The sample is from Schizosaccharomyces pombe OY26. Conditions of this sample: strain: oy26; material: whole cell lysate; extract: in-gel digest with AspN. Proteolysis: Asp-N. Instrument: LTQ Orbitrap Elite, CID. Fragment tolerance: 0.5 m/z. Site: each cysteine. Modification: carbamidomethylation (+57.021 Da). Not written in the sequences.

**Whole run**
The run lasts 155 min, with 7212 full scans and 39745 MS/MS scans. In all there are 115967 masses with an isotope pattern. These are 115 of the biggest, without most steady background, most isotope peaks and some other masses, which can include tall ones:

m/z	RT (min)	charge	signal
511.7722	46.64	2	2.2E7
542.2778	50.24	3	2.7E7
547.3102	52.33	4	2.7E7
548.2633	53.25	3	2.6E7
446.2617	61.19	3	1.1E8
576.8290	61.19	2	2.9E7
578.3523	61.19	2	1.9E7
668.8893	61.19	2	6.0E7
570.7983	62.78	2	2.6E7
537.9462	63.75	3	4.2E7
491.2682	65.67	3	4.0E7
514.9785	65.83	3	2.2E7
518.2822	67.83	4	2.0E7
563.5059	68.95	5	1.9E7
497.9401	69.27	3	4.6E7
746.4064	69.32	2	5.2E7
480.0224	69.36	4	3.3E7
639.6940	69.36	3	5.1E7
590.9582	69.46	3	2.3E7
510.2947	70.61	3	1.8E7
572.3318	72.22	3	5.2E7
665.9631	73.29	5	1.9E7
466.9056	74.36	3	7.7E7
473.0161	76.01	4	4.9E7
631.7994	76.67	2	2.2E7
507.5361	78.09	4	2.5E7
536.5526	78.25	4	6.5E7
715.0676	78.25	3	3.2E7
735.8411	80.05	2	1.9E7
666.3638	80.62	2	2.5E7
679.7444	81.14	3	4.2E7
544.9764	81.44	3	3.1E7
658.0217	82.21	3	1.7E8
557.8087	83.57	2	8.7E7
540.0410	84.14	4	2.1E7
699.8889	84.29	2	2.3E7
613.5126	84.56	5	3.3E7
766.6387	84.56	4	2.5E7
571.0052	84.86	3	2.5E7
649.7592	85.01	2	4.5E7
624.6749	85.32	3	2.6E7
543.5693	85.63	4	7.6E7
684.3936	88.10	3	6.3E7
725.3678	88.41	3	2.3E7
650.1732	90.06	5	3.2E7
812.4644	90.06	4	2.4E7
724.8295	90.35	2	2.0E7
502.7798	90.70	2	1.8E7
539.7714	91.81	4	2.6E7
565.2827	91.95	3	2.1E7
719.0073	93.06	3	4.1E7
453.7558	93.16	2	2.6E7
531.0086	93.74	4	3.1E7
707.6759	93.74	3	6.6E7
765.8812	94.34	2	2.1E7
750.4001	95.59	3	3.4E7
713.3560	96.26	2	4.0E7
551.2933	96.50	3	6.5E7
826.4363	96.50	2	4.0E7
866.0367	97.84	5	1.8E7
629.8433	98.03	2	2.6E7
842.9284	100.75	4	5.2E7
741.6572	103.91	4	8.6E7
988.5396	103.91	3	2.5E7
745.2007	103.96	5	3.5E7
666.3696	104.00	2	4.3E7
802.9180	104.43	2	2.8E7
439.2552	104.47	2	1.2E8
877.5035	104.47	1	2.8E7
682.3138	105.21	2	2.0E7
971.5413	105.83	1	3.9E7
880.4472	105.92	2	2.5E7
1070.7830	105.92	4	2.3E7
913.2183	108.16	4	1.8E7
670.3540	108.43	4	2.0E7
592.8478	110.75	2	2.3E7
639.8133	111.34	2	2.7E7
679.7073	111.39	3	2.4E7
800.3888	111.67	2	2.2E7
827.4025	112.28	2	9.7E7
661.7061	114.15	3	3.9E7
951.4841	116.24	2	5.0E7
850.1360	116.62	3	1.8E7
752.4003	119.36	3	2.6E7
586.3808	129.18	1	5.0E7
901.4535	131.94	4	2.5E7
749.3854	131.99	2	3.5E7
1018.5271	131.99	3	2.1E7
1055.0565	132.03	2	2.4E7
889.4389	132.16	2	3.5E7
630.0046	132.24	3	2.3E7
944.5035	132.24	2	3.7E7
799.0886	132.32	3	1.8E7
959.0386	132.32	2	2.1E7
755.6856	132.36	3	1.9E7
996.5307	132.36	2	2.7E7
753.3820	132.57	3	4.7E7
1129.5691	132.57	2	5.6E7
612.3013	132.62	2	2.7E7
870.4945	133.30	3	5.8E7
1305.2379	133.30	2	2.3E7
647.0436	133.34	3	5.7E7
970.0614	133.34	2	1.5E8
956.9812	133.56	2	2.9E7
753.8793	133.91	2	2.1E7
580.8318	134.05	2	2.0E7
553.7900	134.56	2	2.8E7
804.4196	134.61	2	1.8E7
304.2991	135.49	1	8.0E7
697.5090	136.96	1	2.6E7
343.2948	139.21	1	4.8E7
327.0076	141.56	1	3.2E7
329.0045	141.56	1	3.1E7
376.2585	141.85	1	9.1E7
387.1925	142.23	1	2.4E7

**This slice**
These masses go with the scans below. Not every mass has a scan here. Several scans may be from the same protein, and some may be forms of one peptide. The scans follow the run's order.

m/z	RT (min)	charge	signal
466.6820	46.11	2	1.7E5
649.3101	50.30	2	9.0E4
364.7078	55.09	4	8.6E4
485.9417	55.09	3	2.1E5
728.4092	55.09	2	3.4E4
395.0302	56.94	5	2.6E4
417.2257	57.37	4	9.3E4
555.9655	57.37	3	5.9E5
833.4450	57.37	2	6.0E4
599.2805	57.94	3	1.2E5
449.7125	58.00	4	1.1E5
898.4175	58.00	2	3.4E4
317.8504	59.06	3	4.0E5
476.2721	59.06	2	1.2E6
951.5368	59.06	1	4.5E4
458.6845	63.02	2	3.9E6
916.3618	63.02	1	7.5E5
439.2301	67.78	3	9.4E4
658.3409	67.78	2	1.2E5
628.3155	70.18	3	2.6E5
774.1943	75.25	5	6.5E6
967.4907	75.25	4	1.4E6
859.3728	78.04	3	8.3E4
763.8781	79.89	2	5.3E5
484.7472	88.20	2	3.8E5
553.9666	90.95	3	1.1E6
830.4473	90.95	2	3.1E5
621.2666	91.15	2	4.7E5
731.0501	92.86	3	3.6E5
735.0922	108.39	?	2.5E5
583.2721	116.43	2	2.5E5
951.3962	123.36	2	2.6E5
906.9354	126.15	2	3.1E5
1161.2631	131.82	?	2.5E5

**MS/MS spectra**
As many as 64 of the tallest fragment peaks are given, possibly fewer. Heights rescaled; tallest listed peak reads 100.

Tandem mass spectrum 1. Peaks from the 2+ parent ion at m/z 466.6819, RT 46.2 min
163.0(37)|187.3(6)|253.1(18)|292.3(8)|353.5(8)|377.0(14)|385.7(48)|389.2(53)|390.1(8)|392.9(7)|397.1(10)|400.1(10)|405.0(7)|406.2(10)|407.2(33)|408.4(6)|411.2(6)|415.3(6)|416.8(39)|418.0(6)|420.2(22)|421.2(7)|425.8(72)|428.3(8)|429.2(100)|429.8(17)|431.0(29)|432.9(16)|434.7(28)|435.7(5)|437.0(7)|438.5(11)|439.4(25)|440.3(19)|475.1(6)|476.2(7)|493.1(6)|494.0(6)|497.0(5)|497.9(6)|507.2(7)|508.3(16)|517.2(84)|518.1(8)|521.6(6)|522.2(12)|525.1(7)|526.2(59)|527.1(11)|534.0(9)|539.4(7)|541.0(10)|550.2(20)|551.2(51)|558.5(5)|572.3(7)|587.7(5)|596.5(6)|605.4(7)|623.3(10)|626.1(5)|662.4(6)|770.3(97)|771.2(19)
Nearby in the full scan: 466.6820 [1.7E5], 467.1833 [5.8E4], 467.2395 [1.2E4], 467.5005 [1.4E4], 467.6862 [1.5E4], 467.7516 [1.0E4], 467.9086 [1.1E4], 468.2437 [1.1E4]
Fragment assignments: 163.0 y2, 253.1 b2, 385.7 b6++, 407.2 y4, 408.4 y4 isotope, 411.2 a3, 429.2 b7++, 476.2 y5-H2O, 526.2 b4, 527.1 b4 isotope, 623.3 b5, 770.3 b6, 771.2 b6 isotope
Potential peptides:
1. DHWSPM[Oxidation]SG (confidence 99%)
Protein: Elongation factor 2 (eft201, O14460)

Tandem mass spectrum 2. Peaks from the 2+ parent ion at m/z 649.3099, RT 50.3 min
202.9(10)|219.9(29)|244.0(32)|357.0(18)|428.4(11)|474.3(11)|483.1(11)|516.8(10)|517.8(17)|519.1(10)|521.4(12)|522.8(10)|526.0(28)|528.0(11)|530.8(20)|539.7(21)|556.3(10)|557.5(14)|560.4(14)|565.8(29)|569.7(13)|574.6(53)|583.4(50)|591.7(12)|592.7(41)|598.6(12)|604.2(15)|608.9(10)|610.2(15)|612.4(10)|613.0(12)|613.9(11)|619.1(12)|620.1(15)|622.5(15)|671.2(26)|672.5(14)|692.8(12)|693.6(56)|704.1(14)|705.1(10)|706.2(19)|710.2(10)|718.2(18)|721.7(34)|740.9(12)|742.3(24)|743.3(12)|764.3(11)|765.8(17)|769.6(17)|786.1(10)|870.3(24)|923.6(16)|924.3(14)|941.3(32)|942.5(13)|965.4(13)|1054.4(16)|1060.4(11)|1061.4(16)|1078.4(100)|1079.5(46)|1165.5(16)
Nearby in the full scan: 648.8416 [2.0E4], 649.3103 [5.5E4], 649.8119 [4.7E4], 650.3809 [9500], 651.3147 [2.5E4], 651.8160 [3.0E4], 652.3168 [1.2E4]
Fragment assignments: 202.9 y2-NH3, 219.9 y2, 244.0 b2, 357.0 b3, 556.3 b5, 583.4 b11++, 591.7 y11++, 610.2 b6-NH3, 671.2 y6, 742.3 y7, 743.3 y7 isotope, 764.3 b7, 870.3 y8, 924.3 y9-NH3, 941.3 y9, 965.4 b9, 1054.4 y10, 1060.4 b10-H2O, 1061.4 b10-NH3, 1078.4 b10, 1079.5 b10 isotope, 1165.5 b11
Potential peptides:
1. DQLAQAHNSISN (confidence 99%)
Protein: Putative coatomer subunit alpha (SPBPJ4664.04, Q96WV5)

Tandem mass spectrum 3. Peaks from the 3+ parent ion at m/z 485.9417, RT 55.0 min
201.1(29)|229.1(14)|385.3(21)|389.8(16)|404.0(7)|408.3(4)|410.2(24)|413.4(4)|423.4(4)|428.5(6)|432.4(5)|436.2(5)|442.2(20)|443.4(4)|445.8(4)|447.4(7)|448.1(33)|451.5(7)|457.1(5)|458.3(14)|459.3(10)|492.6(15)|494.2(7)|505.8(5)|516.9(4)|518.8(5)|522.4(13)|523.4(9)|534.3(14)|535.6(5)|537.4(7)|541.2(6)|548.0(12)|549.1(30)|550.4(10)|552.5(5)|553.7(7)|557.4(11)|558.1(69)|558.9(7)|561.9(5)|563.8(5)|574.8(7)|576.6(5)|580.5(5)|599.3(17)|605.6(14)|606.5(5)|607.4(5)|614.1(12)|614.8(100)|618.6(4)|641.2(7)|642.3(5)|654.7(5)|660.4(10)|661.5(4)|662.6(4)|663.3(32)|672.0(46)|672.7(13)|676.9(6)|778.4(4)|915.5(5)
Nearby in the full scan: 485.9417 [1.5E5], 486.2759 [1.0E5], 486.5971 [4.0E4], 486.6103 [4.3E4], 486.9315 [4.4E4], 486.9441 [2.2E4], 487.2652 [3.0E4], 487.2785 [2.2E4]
Fragment assignments: 201.1 a2, 229.1 b2, 385.3 a4, 389.8 y6++, 408.3 b7++, 410.2 y10+++, 413.4 b4, 448.1 y11+++, 458.3 y7++, 494.2 y4, 522.4 y8++, 541.2 b5, 558.1 y9++, 599.3 b10++, 614.8 y10++, 641.2 y5, 660.4 b6-H2O, 661.5 b6-H2O isotope, 663.3 b11++, 778.4 y6, 915.5 y7
Potential peptides:
1. DLIAKHHFYAKI (confidence 99%)
Protein: 26S proteasome regulatory subunit rpn501 (rpn501, P0CU17)

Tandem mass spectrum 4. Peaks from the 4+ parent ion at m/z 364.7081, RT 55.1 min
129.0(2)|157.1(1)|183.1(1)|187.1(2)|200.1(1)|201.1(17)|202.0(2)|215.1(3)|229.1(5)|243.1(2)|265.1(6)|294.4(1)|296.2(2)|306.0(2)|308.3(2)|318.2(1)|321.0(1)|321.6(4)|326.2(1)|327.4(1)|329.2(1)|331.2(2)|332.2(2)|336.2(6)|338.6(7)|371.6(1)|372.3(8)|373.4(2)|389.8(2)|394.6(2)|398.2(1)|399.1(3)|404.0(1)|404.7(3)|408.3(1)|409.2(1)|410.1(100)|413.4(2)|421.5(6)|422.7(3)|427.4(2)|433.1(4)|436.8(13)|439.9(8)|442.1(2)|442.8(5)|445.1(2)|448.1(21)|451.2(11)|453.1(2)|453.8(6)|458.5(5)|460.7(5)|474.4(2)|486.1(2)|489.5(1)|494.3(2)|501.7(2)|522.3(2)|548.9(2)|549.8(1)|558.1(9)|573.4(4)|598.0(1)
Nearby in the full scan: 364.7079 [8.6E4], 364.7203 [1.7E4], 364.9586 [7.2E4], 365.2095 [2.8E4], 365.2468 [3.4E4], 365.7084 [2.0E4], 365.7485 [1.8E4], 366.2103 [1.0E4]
The same neutral mass as scan 3, in a different charge state and at about the same time. The peaks in common include that scan's b2, y4, y6++, y7++, y9++ and y10+++.
Fragment assignments: 201.1 a2, 229.1 b2, 389.8 y6++, 410.1 y10+++, 458.5 y7++, 494.3 y4, 558.1 y9++
Potential peptides:
1. DLIAKHHFYAKI (confidence 99%)
Protein: 26S proteasome regulatory subunit rpn501 (rpn501, P0CU17)

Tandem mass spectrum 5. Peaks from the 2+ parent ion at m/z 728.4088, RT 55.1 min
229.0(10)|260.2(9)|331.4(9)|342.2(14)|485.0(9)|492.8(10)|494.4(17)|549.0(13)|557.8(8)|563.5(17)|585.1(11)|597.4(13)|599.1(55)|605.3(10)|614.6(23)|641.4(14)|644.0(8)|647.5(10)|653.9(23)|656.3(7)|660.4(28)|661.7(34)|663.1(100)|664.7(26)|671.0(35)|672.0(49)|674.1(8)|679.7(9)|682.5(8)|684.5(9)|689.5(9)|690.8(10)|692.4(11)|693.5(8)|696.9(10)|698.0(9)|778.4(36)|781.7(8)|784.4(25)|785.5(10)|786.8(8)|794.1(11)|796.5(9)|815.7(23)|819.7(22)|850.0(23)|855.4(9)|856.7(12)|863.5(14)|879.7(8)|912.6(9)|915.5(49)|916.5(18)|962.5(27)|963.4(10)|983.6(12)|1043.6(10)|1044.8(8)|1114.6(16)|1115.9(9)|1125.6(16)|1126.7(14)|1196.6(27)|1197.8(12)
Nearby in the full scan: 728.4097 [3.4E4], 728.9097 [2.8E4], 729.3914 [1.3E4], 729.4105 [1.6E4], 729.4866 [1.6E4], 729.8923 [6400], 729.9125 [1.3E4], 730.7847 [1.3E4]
Same neutral mass as scan 3, at another charge and at about the same time. Shared peaks include that scan's b10++, b11++, y4, y5, y6, y7, y9++ and y10++.
Fragment assignments: 229.0 b2, 260.2 y2, 331.4 y3, 342.2 b3, 494.4 y4, 557.8 y9++, 599.1 b10++, 614.6 y10++, 641.4 y5, 660.4 b6-H2O, 663.1 b11++, 671.0 y11++, 778.4 y6, 915.5 y7, 916.5 y7 isotope, 962.5 b8, 963.4 b8 isotope, 1043.6 y8, 1044.8 y8 isotope, 1114.6 y9, 1125.6 b9, 1126.7 b9 isotope, 1196.6 b10
Potential peptides:
1. DLIAKHHFYAKI (confidence 99%)
Protein: 26S proteasome regulatory subunit rpn501 (rpn501, P0CU17)

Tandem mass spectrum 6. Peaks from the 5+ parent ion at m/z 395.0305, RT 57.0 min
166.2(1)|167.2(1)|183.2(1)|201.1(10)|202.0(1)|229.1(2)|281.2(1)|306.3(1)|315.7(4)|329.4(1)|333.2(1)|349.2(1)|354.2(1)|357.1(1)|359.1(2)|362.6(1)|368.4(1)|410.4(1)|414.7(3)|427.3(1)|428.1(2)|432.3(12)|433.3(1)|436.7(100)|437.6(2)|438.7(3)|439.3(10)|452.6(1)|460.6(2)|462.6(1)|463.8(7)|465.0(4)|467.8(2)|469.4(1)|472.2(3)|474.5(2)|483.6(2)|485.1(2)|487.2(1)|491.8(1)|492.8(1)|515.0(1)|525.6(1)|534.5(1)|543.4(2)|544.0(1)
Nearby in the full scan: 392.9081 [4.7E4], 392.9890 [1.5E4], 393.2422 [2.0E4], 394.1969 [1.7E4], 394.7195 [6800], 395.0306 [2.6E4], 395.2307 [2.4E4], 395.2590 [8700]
Fragment assignments: 201.1 a2, 229.1 b2, 315.7 y5++, 436.7 y7++, 439.3 y11+++, 472.2 y12+++
Potential peptides:
1. DLSNKVTKTIQLPEKTR (confidence 99%)
Protein: Putative coatomer subunit alpha (SPBPJ4664.04, Q96WV5)

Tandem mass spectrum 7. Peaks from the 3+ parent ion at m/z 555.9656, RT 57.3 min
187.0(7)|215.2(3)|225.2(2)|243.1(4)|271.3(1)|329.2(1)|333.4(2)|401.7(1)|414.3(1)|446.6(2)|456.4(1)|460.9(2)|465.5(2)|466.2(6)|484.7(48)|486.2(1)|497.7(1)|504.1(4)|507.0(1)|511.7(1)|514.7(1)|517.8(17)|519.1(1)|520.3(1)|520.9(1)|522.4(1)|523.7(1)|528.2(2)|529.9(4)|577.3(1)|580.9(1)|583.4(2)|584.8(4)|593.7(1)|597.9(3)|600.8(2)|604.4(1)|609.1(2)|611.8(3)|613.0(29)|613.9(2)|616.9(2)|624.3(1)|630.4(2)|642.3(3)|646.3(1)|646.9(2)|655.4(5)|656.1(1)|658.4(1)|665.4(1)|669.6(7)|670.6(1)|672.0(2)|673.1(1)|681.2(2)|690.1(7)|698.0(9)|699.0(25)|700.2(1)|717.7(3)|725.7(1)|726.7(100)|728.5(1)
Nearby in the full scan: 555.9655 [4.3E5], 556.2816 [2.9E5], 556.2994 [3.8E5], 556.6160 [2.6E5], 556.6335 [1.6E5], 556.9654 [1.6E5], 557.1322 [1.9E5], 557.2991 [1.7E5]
Fragment assignments: 187.0 a2, 215.2 b2, 484.7 y14+++, 517.8 y15+++, 613.0 y11++, 669.6 y12++, 698.0 y13++, 726.7 y14++
Potential peptides:
1. DVGGIGQKGTGRRFFA (confidence 99%)
Protein: Putative coatomer subunit alpha (SPBPJ4664.04, Q96WV5)

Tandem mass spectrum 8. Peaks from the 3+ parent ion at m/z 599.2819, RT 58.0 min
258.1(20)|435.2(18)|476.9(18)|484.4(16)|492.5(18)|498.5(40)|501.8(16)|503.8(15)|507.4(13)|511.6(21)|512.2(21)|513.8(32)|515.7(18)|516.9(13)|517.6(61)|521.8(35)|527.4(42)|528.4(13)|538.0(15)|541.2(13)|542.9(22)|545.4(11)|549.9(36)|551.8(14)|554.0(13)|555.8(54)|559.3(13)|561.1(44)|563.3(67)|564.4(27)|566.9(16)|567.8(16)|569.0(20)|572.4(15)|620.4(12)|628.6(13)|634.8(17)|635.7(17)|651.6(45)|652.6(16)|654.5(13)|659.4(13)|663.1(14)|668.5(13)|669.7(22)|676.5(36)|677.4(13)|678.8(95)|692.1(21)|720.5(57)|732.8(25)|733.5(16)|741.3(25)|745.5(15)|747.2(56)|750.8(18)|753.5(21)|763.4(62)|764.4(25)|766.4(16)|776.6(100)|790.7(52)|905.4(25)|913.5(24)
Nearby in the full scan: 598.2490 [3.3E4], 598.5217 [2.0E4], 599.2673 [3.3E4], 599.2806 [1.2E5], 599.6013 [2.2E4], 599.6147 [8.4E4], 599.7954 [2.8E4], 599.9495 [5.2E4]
Fragment assignments: 435.2 y3, 498.5 y12+++, 517.6 b9++, 527.4 y13+++, 545.4 y4-H2O, 549.9 b14+++, 561.1 b10++ or y14+++, 563.3 y4, 564.4 y4 isotope, 634.8 y10++, 676.5 y5, 677.4 y5 isotope, 678.8 y11++, 747.2 y12++, 763.4 y6, 764.4 y6 isotope, 790.7 y13++, 905.4 b8
Potential peptides:
1. DTSHSTFEKSLQERM (confidence 99%)
Protein: Putative coatomer subunit alpha (SPBPJ4664.04, Q96WV5)

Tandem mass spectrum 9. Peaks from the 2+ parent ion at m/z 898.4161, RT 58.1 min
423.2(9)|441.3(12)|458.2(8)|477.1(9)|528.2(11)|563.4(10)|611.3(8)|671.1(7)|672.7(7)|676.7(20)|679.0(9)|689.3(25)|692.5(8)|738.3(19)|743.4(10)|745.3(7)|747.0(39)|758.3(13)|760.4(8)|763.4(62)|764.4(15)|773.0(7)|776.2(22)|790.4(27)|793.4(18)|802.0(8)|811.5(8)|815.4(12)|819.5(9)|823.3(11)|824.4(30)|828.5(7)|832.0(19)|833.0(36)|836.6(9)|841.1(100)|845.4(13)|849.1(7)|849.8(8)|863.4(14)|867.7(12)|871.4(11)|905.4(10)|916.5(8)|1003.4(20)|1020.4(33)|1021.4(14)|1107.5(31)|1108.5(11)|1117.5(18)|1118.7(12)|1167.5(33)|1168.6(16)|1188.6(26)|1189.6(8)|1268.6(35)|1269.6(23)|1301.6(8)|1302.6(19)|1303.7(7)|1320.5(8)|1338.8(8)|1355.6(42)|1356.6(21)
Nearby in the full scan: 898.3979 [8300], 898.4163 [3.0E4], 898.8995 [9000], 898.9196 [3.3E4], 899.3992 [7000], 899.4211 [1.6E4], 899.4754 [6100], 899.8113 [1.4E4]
The same neutral mass as scan 8, at another charge and at about the same time. Shared peaks include that scan's b8, y6, y12++ and y13++.
Fragment assignments: 423.2 b4-H2O, 528.2 b5, 611.3 b6-H2O, 745.3 y6-H2O, 747.0 y12++, 758.3 b7-H2O, 763.4 y6, 764.4 y6 isotope, 776.2 b7, 790.4 y13++, 841.1 y14++, 905.4 b8, 1003.4 y8-NH3, 1020.4 y8, 1021.4 y8 isotope, 1167.5 y9, 1168.6 y9 isotope, 1268.6 y10, 1269.6 y10 isotope, 1355.6 y11, 1356.6 y11 isotope
Potential peptides:
1. DTSHSTFEKSLQERM (confidence 99%)
Protein: Putative coatomer subunit alpha (SPBPJ4664.04, Q96WV5)

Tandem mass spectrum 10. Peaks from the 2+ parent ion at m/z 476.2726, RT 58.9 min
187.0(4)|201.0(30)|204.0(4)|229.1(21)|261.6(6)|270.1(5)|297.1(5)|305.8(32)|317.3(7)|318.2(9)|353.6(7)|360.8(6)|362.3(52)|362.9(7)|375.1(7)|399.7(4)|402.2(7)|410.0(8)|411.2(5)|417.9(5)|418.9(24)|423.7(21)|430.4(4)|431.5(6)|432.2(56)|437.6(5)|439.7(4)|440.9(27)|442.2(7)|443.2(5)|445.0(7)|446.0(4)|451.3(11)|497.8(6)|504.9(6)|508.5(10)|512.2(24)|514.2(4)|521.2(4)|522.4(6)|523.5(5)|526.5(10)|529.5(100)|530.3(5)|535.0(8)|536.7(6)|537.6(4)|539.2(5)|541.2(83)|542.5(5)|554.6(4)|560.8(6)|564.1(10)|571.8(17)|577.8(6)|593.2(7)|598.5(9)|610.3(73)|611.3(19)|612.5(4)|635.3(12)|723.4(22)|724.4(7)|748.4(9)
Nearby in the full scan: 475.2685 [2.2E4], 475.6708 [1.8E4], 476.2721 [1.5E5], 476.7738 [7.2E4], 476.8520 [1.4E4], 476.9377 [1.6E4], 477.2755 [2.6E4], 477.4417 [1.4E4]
Fragment assignments: 187.0 y2-NH3, 201.0 a2, 204.0 y2, 229.1 b2, 305.8 y5++, 318.2 b5++, 362.3 y6++, 418.9 y7++, 432.2 b7++, 610.3 y5, 611.3 y5 isotope, 635.3 b5, 723.4 y6, 724.4 y6 isotope, 748.4 b6
Potential peptides:
1. DLLHRINA (confidence 99%)
Protein: 26S proteasome regulatory subunit rpn501 (rpn501, P0CU17)

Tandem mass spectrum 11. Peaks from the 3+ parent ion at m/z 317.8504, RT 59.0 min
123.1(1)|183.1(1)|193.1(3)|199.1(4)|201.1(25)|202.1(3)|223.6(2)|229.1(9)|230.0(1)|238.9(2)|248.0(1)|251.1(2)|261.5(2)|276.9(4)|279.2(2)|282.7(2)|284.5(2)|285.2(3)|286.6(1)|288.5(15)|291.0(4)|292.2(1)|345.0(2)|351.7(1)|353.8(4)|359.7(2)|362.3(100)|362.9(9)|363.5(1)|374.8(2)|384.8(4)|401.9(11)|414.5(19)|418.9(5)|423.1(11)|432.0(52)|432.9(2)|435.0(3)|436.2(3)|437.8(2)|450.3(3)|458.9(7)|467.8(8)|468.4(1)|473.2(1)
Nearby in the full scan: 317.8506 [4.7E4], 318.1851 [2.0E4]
The same neutral mass as scan 10, at another charge and at about the same time. Shared peaks include scan 10's b2, b7++, y6++ and y7++.
Fragment assignments: 201.1 a2, 229.1 b2, 288.5 b7+++, 362.3 y6++, 418.9 y7++, 423.1 b7-H2O++ or b7-NH3++, 432.0 b7++
Potential peptides:
1. DLLHRINA (confidence 99%)
Protein: 26S proteasome regulatory subunit rpn501 (rpn501, P0CU17)

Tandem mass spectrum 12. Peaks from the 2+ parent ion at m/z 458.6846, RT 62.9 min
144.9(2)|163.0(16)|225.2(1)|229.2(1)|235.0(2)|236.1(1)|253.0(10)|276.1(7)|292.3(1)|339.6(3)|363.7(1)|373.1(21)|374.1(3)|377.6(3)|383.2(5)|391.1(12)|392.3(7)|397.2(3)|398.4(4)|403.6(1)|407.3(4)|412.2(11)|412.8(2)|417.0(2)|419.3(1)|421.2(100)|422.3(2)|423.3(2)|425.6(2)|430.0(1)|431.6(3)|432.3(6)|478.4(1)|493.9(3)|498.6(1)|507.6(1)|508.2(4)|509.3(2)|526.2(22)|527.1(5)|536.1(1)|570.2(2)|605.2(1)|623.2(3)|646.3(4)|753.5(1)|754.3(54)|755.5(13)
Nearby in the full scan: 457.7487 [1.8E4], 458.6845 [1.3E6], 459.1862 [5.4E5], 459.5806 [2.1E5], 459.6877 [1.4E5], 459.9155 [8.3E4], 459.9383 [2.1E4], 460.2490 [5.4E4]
Compared with scan 1, this peptide measures about 15.99 Da lighter. The peaks in common include scan 1's b2, b4, b5 and y2. Moved by the same mass, divided by the ion's charge: that scan's b6 to 754.3, b6++ to 377.6, y4 to 391.1.
Fragment assignments: 163.0 y2, 253.0 b2, 276.1 y3-H2O, 373.1 y4-H2O, 374.1 y4-H2O isotope, 377.6 b6++, 391.1 y4, 412.2 b7-H2O++, 421.2 b3-H2O or b7++, 508.2 b4-H2O, 526.2 b4, 527.1 b4 isotope, 623.2 b5, 646.3 y6-H2O, 754.3 b6, 755.5 b6 isotope
Potential peptides:
1. DHWSPMSG (confidence 99%)
Protein: Elongation factor 2 (eft201, O14460)

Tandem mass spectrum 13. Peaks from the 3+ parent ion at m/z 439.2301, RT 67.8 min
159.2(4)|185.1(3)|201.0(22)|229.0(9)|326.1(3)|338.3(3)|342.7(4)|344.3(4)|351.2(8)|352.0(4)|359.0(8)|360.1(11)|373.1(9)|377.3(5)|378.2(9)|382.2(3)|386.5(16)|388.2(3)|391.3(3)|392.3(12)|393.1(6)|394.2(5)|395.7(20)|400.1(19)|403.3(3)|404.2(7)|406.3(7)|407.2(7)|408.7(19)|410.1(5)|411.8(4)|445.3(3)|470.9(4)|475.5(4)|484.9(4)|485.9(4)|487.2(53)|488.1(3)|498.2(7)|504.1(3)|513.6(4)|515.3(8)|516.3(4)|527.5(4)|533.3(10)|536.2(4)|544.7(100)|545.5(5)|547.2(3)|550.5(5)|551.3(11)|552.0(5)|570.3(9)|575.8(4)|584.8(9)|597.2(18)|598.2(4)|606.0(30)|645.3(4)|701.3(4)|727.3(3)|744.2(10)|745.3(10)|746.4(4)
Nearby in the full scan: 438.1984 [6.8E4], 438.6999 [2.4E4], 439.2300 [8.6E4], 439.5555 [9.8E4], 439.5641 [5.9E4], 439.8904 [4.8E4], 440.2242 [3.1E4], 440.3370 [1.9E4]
Fragment assignments: 360.1 y6++, 392.3 b6++, 498.2 b4, 533.3 y5, 570.3 b9++, 597.2 b5, 598.2 b5 isotope, 606.0 b10++
Potential peptides:
1. DRPEVWSRLAS (confidence 99%)
Protein: Putative coatomer subunit alpha (SPBPJ4664.04, Q96WV5)

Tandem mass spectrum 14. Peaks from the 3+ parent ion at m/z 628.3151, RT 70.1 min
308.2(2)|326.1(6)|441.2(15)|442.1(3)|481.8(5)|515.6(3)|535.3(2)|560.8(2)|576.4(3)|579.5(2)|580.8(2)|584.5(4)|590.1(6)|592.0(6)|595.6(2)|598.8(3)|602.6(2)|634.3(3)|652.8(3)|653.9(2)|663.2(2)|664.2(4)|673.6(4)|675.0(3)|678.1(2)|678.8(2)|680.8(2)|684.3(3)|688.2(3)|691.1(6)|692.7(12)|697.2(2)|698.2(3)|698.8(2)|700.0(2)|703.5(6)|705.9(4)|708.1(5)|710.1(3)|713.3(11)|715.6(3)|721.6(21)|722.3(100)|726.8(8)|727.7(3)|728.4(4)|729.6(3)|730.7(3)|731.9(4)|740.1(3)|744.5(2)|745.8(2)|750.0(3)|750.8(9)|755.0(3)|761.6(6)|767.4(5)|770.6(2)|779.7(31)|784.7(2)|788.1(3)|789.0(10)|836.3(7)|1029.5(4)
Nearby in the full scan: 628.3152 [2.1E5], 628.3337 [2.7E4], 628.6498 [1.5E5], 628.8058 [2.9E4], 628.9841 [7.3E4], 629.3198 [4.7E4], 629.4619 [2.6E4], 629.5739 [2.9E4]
Fragment assignments: 326.1 b3, 441.2 b4, 442.1 b4 isotope, 535.3 y4, 634.3 y5, 713.3 y13-NH3++ or y13-H2O++, 722.3 y13++, 779.7 y14++, 1029.5 y9
Potential peptides:
1. DPLDPTSKPGQIVCEAR (confidence 99%)
Protein: Elongation factor 2 (eft201, O14460)

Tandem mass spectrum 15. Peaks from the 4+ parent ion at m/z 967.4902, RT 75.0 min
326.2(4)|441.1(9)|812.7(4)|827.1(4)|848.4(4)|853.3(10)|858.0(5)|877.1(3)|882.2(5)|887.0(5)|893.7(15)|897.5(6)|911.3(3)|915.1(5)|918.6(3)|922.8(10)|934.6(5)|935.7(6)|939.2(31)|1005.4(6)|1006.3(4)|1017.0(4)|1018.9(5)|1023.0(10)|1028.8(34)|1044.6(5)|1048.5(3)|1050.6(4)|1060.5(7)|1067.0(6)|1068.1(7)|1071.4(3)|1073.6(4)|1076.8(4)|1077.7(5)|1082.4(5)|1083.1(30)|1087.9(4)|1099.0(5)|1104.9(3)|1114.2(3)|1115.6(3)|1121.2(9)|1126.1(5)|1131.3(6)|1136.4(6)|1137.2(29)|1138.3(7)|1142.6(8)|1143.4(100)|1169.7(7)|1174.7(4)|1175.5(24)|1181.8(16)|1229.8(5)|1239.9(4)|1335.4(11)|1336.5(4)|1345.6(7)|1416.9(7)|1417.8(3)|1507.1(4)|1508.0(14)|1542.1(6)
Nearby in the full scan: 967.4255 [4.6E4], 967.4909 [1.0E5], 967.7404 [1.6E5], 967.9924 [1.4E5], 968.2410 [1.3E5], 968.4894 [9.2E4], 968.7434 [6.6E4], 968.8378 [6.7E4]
Fragment assignments: 326.2 b3, 441.1 b4, 853.3 y6, 1115.6 y18++, 1137.2 y29-H2O+++, 1143.4 y29+++, 1508.0 b27++
Potential peptides:
1. DPLDPTSKPGQIVCEARKRKGLKENVPDYTEYY (confidence 90%)
Protein: Elongation factor 2 (eft201, O14460)

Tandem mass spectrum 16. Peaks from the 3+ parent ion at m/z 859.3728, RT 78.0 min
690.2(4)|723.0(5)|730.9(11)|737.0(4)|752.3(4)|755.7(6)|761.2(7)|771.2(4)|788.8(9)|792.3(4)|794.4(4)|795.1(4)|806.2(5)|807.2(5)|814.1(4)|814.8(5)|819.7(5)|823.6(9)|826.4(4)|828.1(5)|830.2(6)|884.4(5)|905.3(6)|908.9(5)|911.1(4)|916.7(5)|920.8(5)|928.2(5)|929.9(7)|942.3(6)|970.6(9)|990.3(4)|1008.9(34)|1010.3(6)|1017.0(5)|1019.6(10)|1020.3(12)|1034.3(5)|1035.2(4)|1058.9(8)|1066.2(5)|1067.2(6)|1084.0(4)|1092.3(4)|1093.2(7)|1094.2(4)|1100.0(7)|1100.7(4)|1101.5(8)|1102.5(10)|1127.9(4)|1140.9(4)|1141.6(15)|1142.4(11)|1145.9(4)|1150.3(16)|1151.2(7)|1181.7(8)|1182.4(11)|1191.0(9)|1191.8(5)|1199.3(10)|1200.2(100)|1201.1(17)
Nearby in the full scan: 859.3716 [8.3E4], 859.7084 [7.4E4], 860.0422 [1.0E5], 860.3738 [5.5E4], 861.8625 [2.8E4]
Fragment assignments: 1008.9 y17++, 1019.6 b18++, 1150.3 b20++, 1182.4 y10-H2O, 1191.0 b21-NH3++ or b21-H2O++
Potential peptides:
1. DVCSVCGAVYHKGYVNEVCTVC (confidence 90%)
Protein: Putative coatomer subunit alpha (SPBPJ4664.04, Q96WV5)

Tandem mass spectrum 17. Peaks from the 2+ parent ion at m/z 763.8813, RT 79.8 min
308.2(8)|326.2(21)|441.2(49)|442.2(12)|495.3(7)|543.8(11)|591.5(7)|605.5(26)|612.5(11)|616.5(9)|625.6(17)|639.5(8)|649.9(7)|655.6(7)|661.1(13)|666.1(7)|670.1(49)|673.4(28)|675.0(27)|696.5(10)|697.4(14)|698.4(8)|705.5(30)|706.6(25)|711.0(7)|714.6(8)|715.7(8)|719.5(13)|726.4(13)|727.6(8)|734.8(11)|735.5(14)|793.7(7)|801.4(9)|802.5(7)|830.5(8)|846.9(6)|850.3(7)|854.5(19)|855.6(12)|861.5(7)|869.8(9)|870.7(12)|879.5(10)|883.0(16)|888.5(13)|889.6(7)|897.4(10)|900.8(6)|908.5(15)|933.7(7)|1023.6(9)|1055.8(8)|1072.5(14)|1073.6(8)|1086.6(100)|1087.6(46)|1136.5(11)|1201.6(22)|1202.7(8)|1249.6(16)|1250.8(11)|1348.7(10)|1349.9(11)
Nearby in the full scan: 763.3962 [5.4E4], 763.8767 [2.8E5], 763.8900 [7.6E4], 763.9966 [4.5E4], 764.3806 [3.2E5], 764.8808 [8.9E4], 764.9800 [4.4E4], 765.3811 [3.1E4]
Against scan 14, the neutral mass is about 356.18 Da lighter. Shared peaks include that scan's b3 and b4. Moved by the same mass, divided by the ion's charge: scan 14's y9 to 673.4 (y6 here), y13++ to 543.8 (y10++ here).
Fragment assignments: 308.2 b3-H2O, 326.2 b3, 441.2 b4, 442.2 b4 isotope, 495.3 y9++, 543.8 y10++, 625.6 b12++, 639.5 b6, 673.4 y6, 675.0 b13++, 726.4 b7, 801.4 y7, 854.5 b8, 855.6 b8 isotope, 888.5 y8, 889.6 y8 isotope, 1086.6 y10, 1087.6 y10 isotope, 1136.5 b11, 1201.6 y11, 1202.7 y11 isotope, 1249.6 b12, 1250.8 b12 isotope, 1348.7 b13
Potential peptides:
1. DPLDPTSKPGQIVC (confidence 99%)
Protein: Elongation factor 2 (eft201, O14460)

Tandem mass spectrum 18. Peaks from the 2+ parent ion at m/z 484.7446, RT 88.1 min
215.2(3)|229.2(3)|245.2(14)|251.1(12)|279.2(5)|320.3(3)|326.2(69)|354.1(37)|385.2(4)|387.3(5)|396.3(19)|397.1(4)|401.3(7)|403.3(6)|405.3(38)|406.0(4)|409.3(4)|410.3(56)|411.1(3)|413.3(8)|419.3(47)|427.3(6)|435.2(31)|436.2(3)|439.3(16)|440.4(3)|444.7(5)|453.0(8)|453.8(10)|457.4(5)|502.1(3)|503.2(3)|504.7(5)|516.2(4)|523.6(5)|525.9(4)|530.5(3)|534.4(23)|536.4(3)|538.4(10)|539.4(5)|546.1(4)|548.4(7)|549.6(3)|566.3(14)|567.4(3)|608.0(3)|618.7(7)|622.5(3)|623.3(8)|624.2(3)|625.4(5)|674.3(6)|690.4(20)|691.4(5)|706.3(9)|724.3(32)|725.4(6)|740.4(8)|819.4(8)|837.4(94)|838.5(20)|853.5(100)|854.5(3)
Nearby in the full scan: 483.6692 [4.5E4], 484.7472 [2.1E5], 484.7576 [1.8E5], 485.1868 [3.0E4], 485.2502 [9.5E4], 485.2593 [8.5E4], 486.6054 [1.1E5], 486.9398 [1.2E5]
Fragment assignments: 245.2 y2, 251.1 a2, 279.2 b2, 385.2 y4-H2O, 403.3 y4, 419.3 b7++, 435.2 b3, 436.2 b3 isotope, 516.2 y5-H2O, 534.4 y5, 566.3 b4, 567.4 b4 isotope, 623.3 b5, 624.2 b5 isotope, 690.4 y6, 691.4 y6 isotope, 706.3 b6-H2O, 724.3 b6, 725.4 b6 isotope, 819.4 b7-H2O, 837.4 b7, 838.5 b7 isotope, 853.5 y7, 854.5 y7 isotope
Potential peptides:
1. DYRMGTLL (confidence 90%)
Protein: Putative coatomer subunit alpha (SPBPJ4664.04, Q96WV5)

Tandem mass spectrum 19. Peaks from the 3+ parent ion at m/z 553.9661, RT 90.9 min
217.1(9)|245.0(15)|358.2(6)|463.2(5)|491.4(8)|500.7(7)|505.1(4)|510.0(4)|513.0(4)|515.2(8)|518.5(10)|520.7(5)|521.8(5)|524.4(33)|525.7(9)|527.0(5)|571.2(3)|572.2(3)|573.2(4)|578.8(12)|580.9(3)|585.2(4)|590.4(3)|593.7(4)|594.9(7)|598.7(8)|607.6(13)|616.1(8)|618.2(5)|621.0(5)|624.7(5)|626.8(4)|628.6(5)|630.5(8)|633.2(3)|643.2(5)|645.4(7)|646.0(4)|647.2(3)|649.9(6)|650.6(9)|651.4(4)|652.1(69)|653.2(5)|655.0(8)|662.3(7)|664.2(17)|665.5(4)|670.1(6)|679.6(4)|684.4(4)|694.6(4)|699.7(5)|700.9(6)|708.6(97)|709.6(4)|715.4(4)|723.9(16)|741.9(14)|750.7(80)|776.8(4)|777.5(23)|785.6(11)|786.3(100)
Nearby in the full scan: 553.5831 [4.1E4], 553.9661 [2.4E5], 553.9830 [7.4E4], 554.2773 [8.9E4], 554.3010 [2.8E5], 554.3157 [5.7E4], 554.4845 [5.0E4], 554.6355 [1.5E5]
Fragment assignments: 217.1 a2, 245.0 b2, 358.2 b3, 524.4 b13+++, 572.2 y6, 578.8 y10++, 618.2 b5, 652.1 y11++, 708.6 y12++, 750.7 b12++, 786.3 b13++ or b6-H2O
Potential peptides:
1. DEIFLWKRNSPLAA (confidence 99%)
Protein: Putative coatomer subunit alpha (SPBPJ4664.04, Q96WV5)

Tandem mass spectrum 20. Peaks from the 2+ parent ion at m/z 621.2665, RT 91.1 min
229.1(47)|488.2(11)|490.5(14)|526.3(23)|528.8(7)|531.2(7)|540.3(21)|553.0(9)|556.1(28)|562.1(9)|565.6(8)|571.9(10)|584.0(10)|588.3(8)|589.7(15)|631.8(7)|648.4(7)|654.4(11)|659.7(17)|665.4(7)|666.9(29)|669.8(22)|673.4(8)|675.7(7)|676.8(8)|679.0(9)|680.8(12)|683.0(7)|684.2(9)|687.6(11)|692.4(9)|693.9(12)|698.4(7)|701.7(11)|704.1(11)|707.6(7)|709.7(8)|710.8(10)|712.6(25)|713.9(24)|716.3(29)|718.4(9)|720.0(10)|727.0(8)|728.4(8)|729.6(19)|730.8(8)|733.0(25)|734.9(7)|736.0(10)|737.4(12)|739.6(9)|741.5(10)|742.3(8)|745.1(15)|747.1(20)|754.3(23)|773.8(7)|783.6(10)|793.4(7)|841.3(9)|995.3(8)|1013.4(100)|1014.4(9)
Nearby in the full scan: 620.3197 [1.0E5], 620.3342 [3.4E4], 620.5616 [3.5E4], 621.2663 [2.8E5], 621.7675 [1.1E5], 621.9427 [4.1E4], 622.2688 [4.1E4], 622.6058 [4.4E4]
Relative to scan 12, the neutral mass is about 325.16 Da heavier. Recurring here: scan 12's b4 and b6. Moved by the same mass: scan 12's y2 to 488.2 (y5 here), y4 to 716.3 (y7 here).
Fragment assignments: 229.1 y2, 488.2 y5, 526.3 b4, 698.4 y7-H2O, 716.3 y7, 754.3 b6, 841.3 b7, 995.3 b9-H2O, 1013.4 b9, 1014.4 b9 isotope
Potential peptides:
1. DHWSPMSGDPL (confidence 99%)
Protein: Elongation factor 2 (eft201, O14460)

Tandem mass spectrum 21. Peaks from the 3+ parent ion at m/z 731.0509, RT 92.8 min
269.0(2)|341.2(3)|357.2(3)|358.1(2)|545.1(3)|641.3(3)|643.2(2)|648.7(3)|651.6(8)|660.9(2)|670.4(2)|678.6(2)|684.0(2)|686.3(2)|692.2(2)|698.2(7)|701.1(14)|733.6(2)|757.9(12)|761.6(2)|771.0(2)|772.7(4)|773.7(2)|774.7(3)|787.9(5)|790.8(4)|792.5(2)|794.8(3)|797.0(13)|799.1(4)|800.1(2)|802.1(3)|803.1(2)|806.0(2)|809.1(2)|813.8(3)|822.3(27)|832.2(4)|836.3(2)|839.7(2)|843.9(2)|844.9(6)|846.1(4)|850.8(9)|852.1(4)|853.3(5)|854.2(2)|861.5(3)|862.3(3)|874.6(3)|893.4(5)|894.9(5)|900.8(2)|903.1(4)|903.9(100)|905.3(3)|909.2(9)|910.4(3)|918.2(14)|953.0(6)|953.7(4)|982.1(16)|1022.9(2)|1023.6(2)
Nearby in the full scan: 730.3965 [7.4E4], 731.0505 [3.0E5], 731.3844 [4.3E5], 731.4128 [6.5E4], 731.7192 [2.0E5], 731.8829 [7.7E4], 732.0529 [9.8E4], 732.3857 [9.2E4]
Fragment assignments: 357.2 y3, 701.1 y13++, 757.9 y14++, 822.3 y15++, 903.9 y16++, 909.2 b17-H2O++, 918.2 b17++
Potential peptides:
1. DNGVYELVNVSSRSNSLPLK (confidence 99%)
Protein: Putative coatomer subunit alpha (SPBPJ4664.04, Q96WV5)

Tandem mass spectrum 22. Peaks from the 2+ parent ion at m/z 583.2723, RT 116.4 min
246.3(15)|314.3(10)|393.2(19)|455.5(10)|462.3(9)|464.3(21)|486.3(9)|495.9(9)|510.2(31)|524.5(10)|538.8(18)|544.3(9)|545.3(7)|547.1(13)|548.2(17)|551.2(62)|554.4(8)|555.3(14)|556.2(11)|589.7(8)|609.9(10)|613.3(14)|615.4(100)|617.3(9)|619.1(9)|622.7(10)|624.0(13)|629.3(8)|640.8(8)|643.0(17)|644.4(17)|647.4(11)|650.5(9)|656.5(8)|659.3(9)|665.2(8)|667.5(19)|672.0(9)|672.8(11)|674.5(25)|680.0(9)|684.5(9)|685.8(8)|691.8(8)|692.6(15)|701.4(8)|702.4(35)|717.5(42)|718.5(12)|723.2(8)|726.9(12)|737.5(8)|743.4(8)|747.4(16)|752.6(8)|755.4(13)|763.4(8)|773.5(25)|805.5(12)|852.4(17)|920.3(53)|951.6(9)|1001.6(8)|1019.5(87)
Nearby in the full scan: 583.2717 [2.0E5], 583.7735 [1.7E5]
Fragment assignments: 246.3 y3, 314.3 b3, 393.2 y4, 464.3 y5, 544.3 b5, 551.2 y6, 615.4 b6, 702.4 b7, 737.5 y8, 755.4 b8-H2O, 773.5 b8, 852.4 y9, 920.3 b9, 1001.6 b10-H2O, 1019.5 b10
Potential peptides:
1. DVVDDASAFVGA (confidence 99%)
Protein: Putative coatomer subunit alpha (SPBPJ4664.04, Q96WV5)

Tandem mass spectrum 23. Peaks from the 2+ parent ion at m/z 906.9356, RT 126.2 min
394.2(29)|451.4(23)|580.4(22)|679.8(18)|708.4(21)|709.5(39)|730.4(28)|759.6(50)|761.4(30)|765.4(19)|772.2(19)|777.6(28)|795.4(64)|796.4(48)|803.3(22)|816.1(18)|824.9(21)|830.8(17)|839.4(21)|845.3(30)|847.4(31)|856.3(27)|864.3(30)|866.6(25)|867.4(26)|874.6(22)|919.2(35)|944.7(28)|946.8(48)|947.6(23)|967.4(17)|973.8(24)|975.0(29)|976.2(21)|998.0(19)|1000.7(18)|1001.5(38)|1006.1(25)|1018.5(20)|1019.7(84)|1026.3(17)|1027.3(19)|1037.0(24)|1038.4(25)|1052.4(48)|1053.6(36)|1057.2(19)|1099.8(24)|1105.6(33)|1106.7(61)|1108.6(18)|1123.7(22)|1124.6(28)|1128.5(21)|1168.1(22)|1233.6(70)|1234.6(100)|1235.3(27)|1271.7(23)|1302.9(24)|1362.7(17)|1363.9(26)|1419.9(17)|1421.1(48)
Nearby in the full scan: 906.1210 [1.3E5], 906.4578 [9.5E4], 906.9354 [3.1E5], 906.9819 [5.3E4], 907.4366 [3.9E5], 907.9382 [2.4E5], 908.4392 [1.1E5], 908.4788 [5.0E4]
Fragment assignments: 394.2 y3, 580.4 y5, 708.4 y6, 761.4 b8, 795.4 y7, 1018.5 b10, 1052.4 y9, 1105.6 b11, 1123.7 y10, 1233.6 b12, 1362.7 b13, 1419.9 b14
Potential peptides:
1. DSVVAAFAWASKEGPMF (confidence 99%)
Protein: Elongation factor 2 (eft201, O14460)

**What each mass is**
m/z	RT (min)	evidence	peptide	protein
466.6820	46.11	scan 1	DHWSPM[Oxidation]SG	eft201
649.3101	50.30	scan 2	DQLAQAHNSISN	SPBPJ4664.04
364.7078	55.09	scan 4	DLIAKHHFYAKI	rpn501
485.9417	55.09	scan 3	DLIAKHHFYAKI	rpn501
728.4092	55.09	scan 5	DLIAKHHFYAKI	rpn501
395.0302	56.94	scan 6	DLSNKVTKTIQLPEKTR	SPBPJ4664.04
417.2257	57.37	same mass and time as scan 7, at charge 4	DVGGIGQKGTGRRFFA	SPBPJ4664.04
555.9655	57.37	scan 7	DVGGIGQKGTGRRFFA	SPBPJ4664.04
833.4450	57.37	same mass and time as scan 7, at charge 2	DVGGIGQKGTGRRFFA	SPBPJ4664.04
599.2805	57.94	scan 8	DTSHSTFEKSLQERM	SPBPJ4664.04
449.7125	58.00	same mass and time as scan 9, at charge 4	DTSHSTFEKSLQERM	SPBPJ4664.04
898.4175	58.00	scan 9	DTSHSTFEKSLQERM	SPBPJ4664.04
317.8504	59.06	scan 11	DLLHRINA	rpn501
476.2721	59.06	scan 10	DLLHRINA	rpn501
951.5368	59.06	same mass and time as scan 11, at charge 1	DLLHRINA	rpn501
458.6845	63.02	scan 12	DHWSPMSG	eft201
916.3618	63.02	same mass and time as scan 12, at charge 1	DHWSPMSG	eft201
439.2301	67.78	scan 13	DRPEVWSRLAS	SPBPJ4664.04
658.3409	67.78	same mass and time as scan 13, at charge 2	DRPEVWSRLAS	SPBPJ4664.04
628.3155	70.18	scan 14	DPLDPTSKPGQIVCEAR	eft201
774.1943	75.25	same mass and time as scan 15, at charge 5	DPLDPTSKPGQIVCEARKRKGLKENVPDYTEYY	eft201
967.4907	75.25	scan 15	DPLDPTSKPGQIVCEARKRKGLKENVPDYTEYY	eft201
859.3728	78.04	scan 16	DVCSVCGAVYHKGYVNEVCTVC	SPBPJ4664.04
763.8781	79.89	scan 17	DPLDPTSKPGQIVC	eft201
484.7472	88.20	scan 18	DYRMGTLL	SPBPJ4664.04
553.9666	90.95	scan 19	DEIFLWKRNSPLAA	SPBPJ4664.04
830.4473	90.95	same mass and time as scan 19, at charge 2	DEIFLWKRNSPLAA	SPBPJ4664.04
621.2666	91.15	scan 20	DHWSPMSGDPL	eft201
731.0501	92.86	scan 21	DNGVYELVNVSSRSNSLPLK	SPBPJ4664.04
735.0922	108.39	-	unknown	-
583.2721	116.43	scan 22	DVVDDASAFVGA	SPBPJ4664.04
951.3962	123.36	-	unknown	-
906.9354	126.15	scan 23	DSVVAAFAWASKEGPMF	eft201
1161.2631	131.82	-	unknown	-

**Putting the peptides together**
- Scans 1, 12, 14, 15, 17, 20 and 23: 6 peptides of Elongation factor 2 (eft201, O14460). These scans cover residues 661-677 and 799-839 of its 842 residues.
- Scans 2, 6, 7, 8, 9, 13, 16, 18, 19, 21 and 22: 10 peptides of Putative coatomer subunit alpha (SPBPJ4664.04, Q96WV5). These scans cover residues 39-46, 183-194, 394-413, 445-461, 676-686, 819-833, 892-917 and 1170-1207 of its 1207 residues.
- Scans 3, 4, 5, 10 and 11: 2 peptides of 26S proteasome regulatory subunit rpn501 (rpn501, P0CU17). These scans cover residues 273-280 and 377-388 of its 443 residues.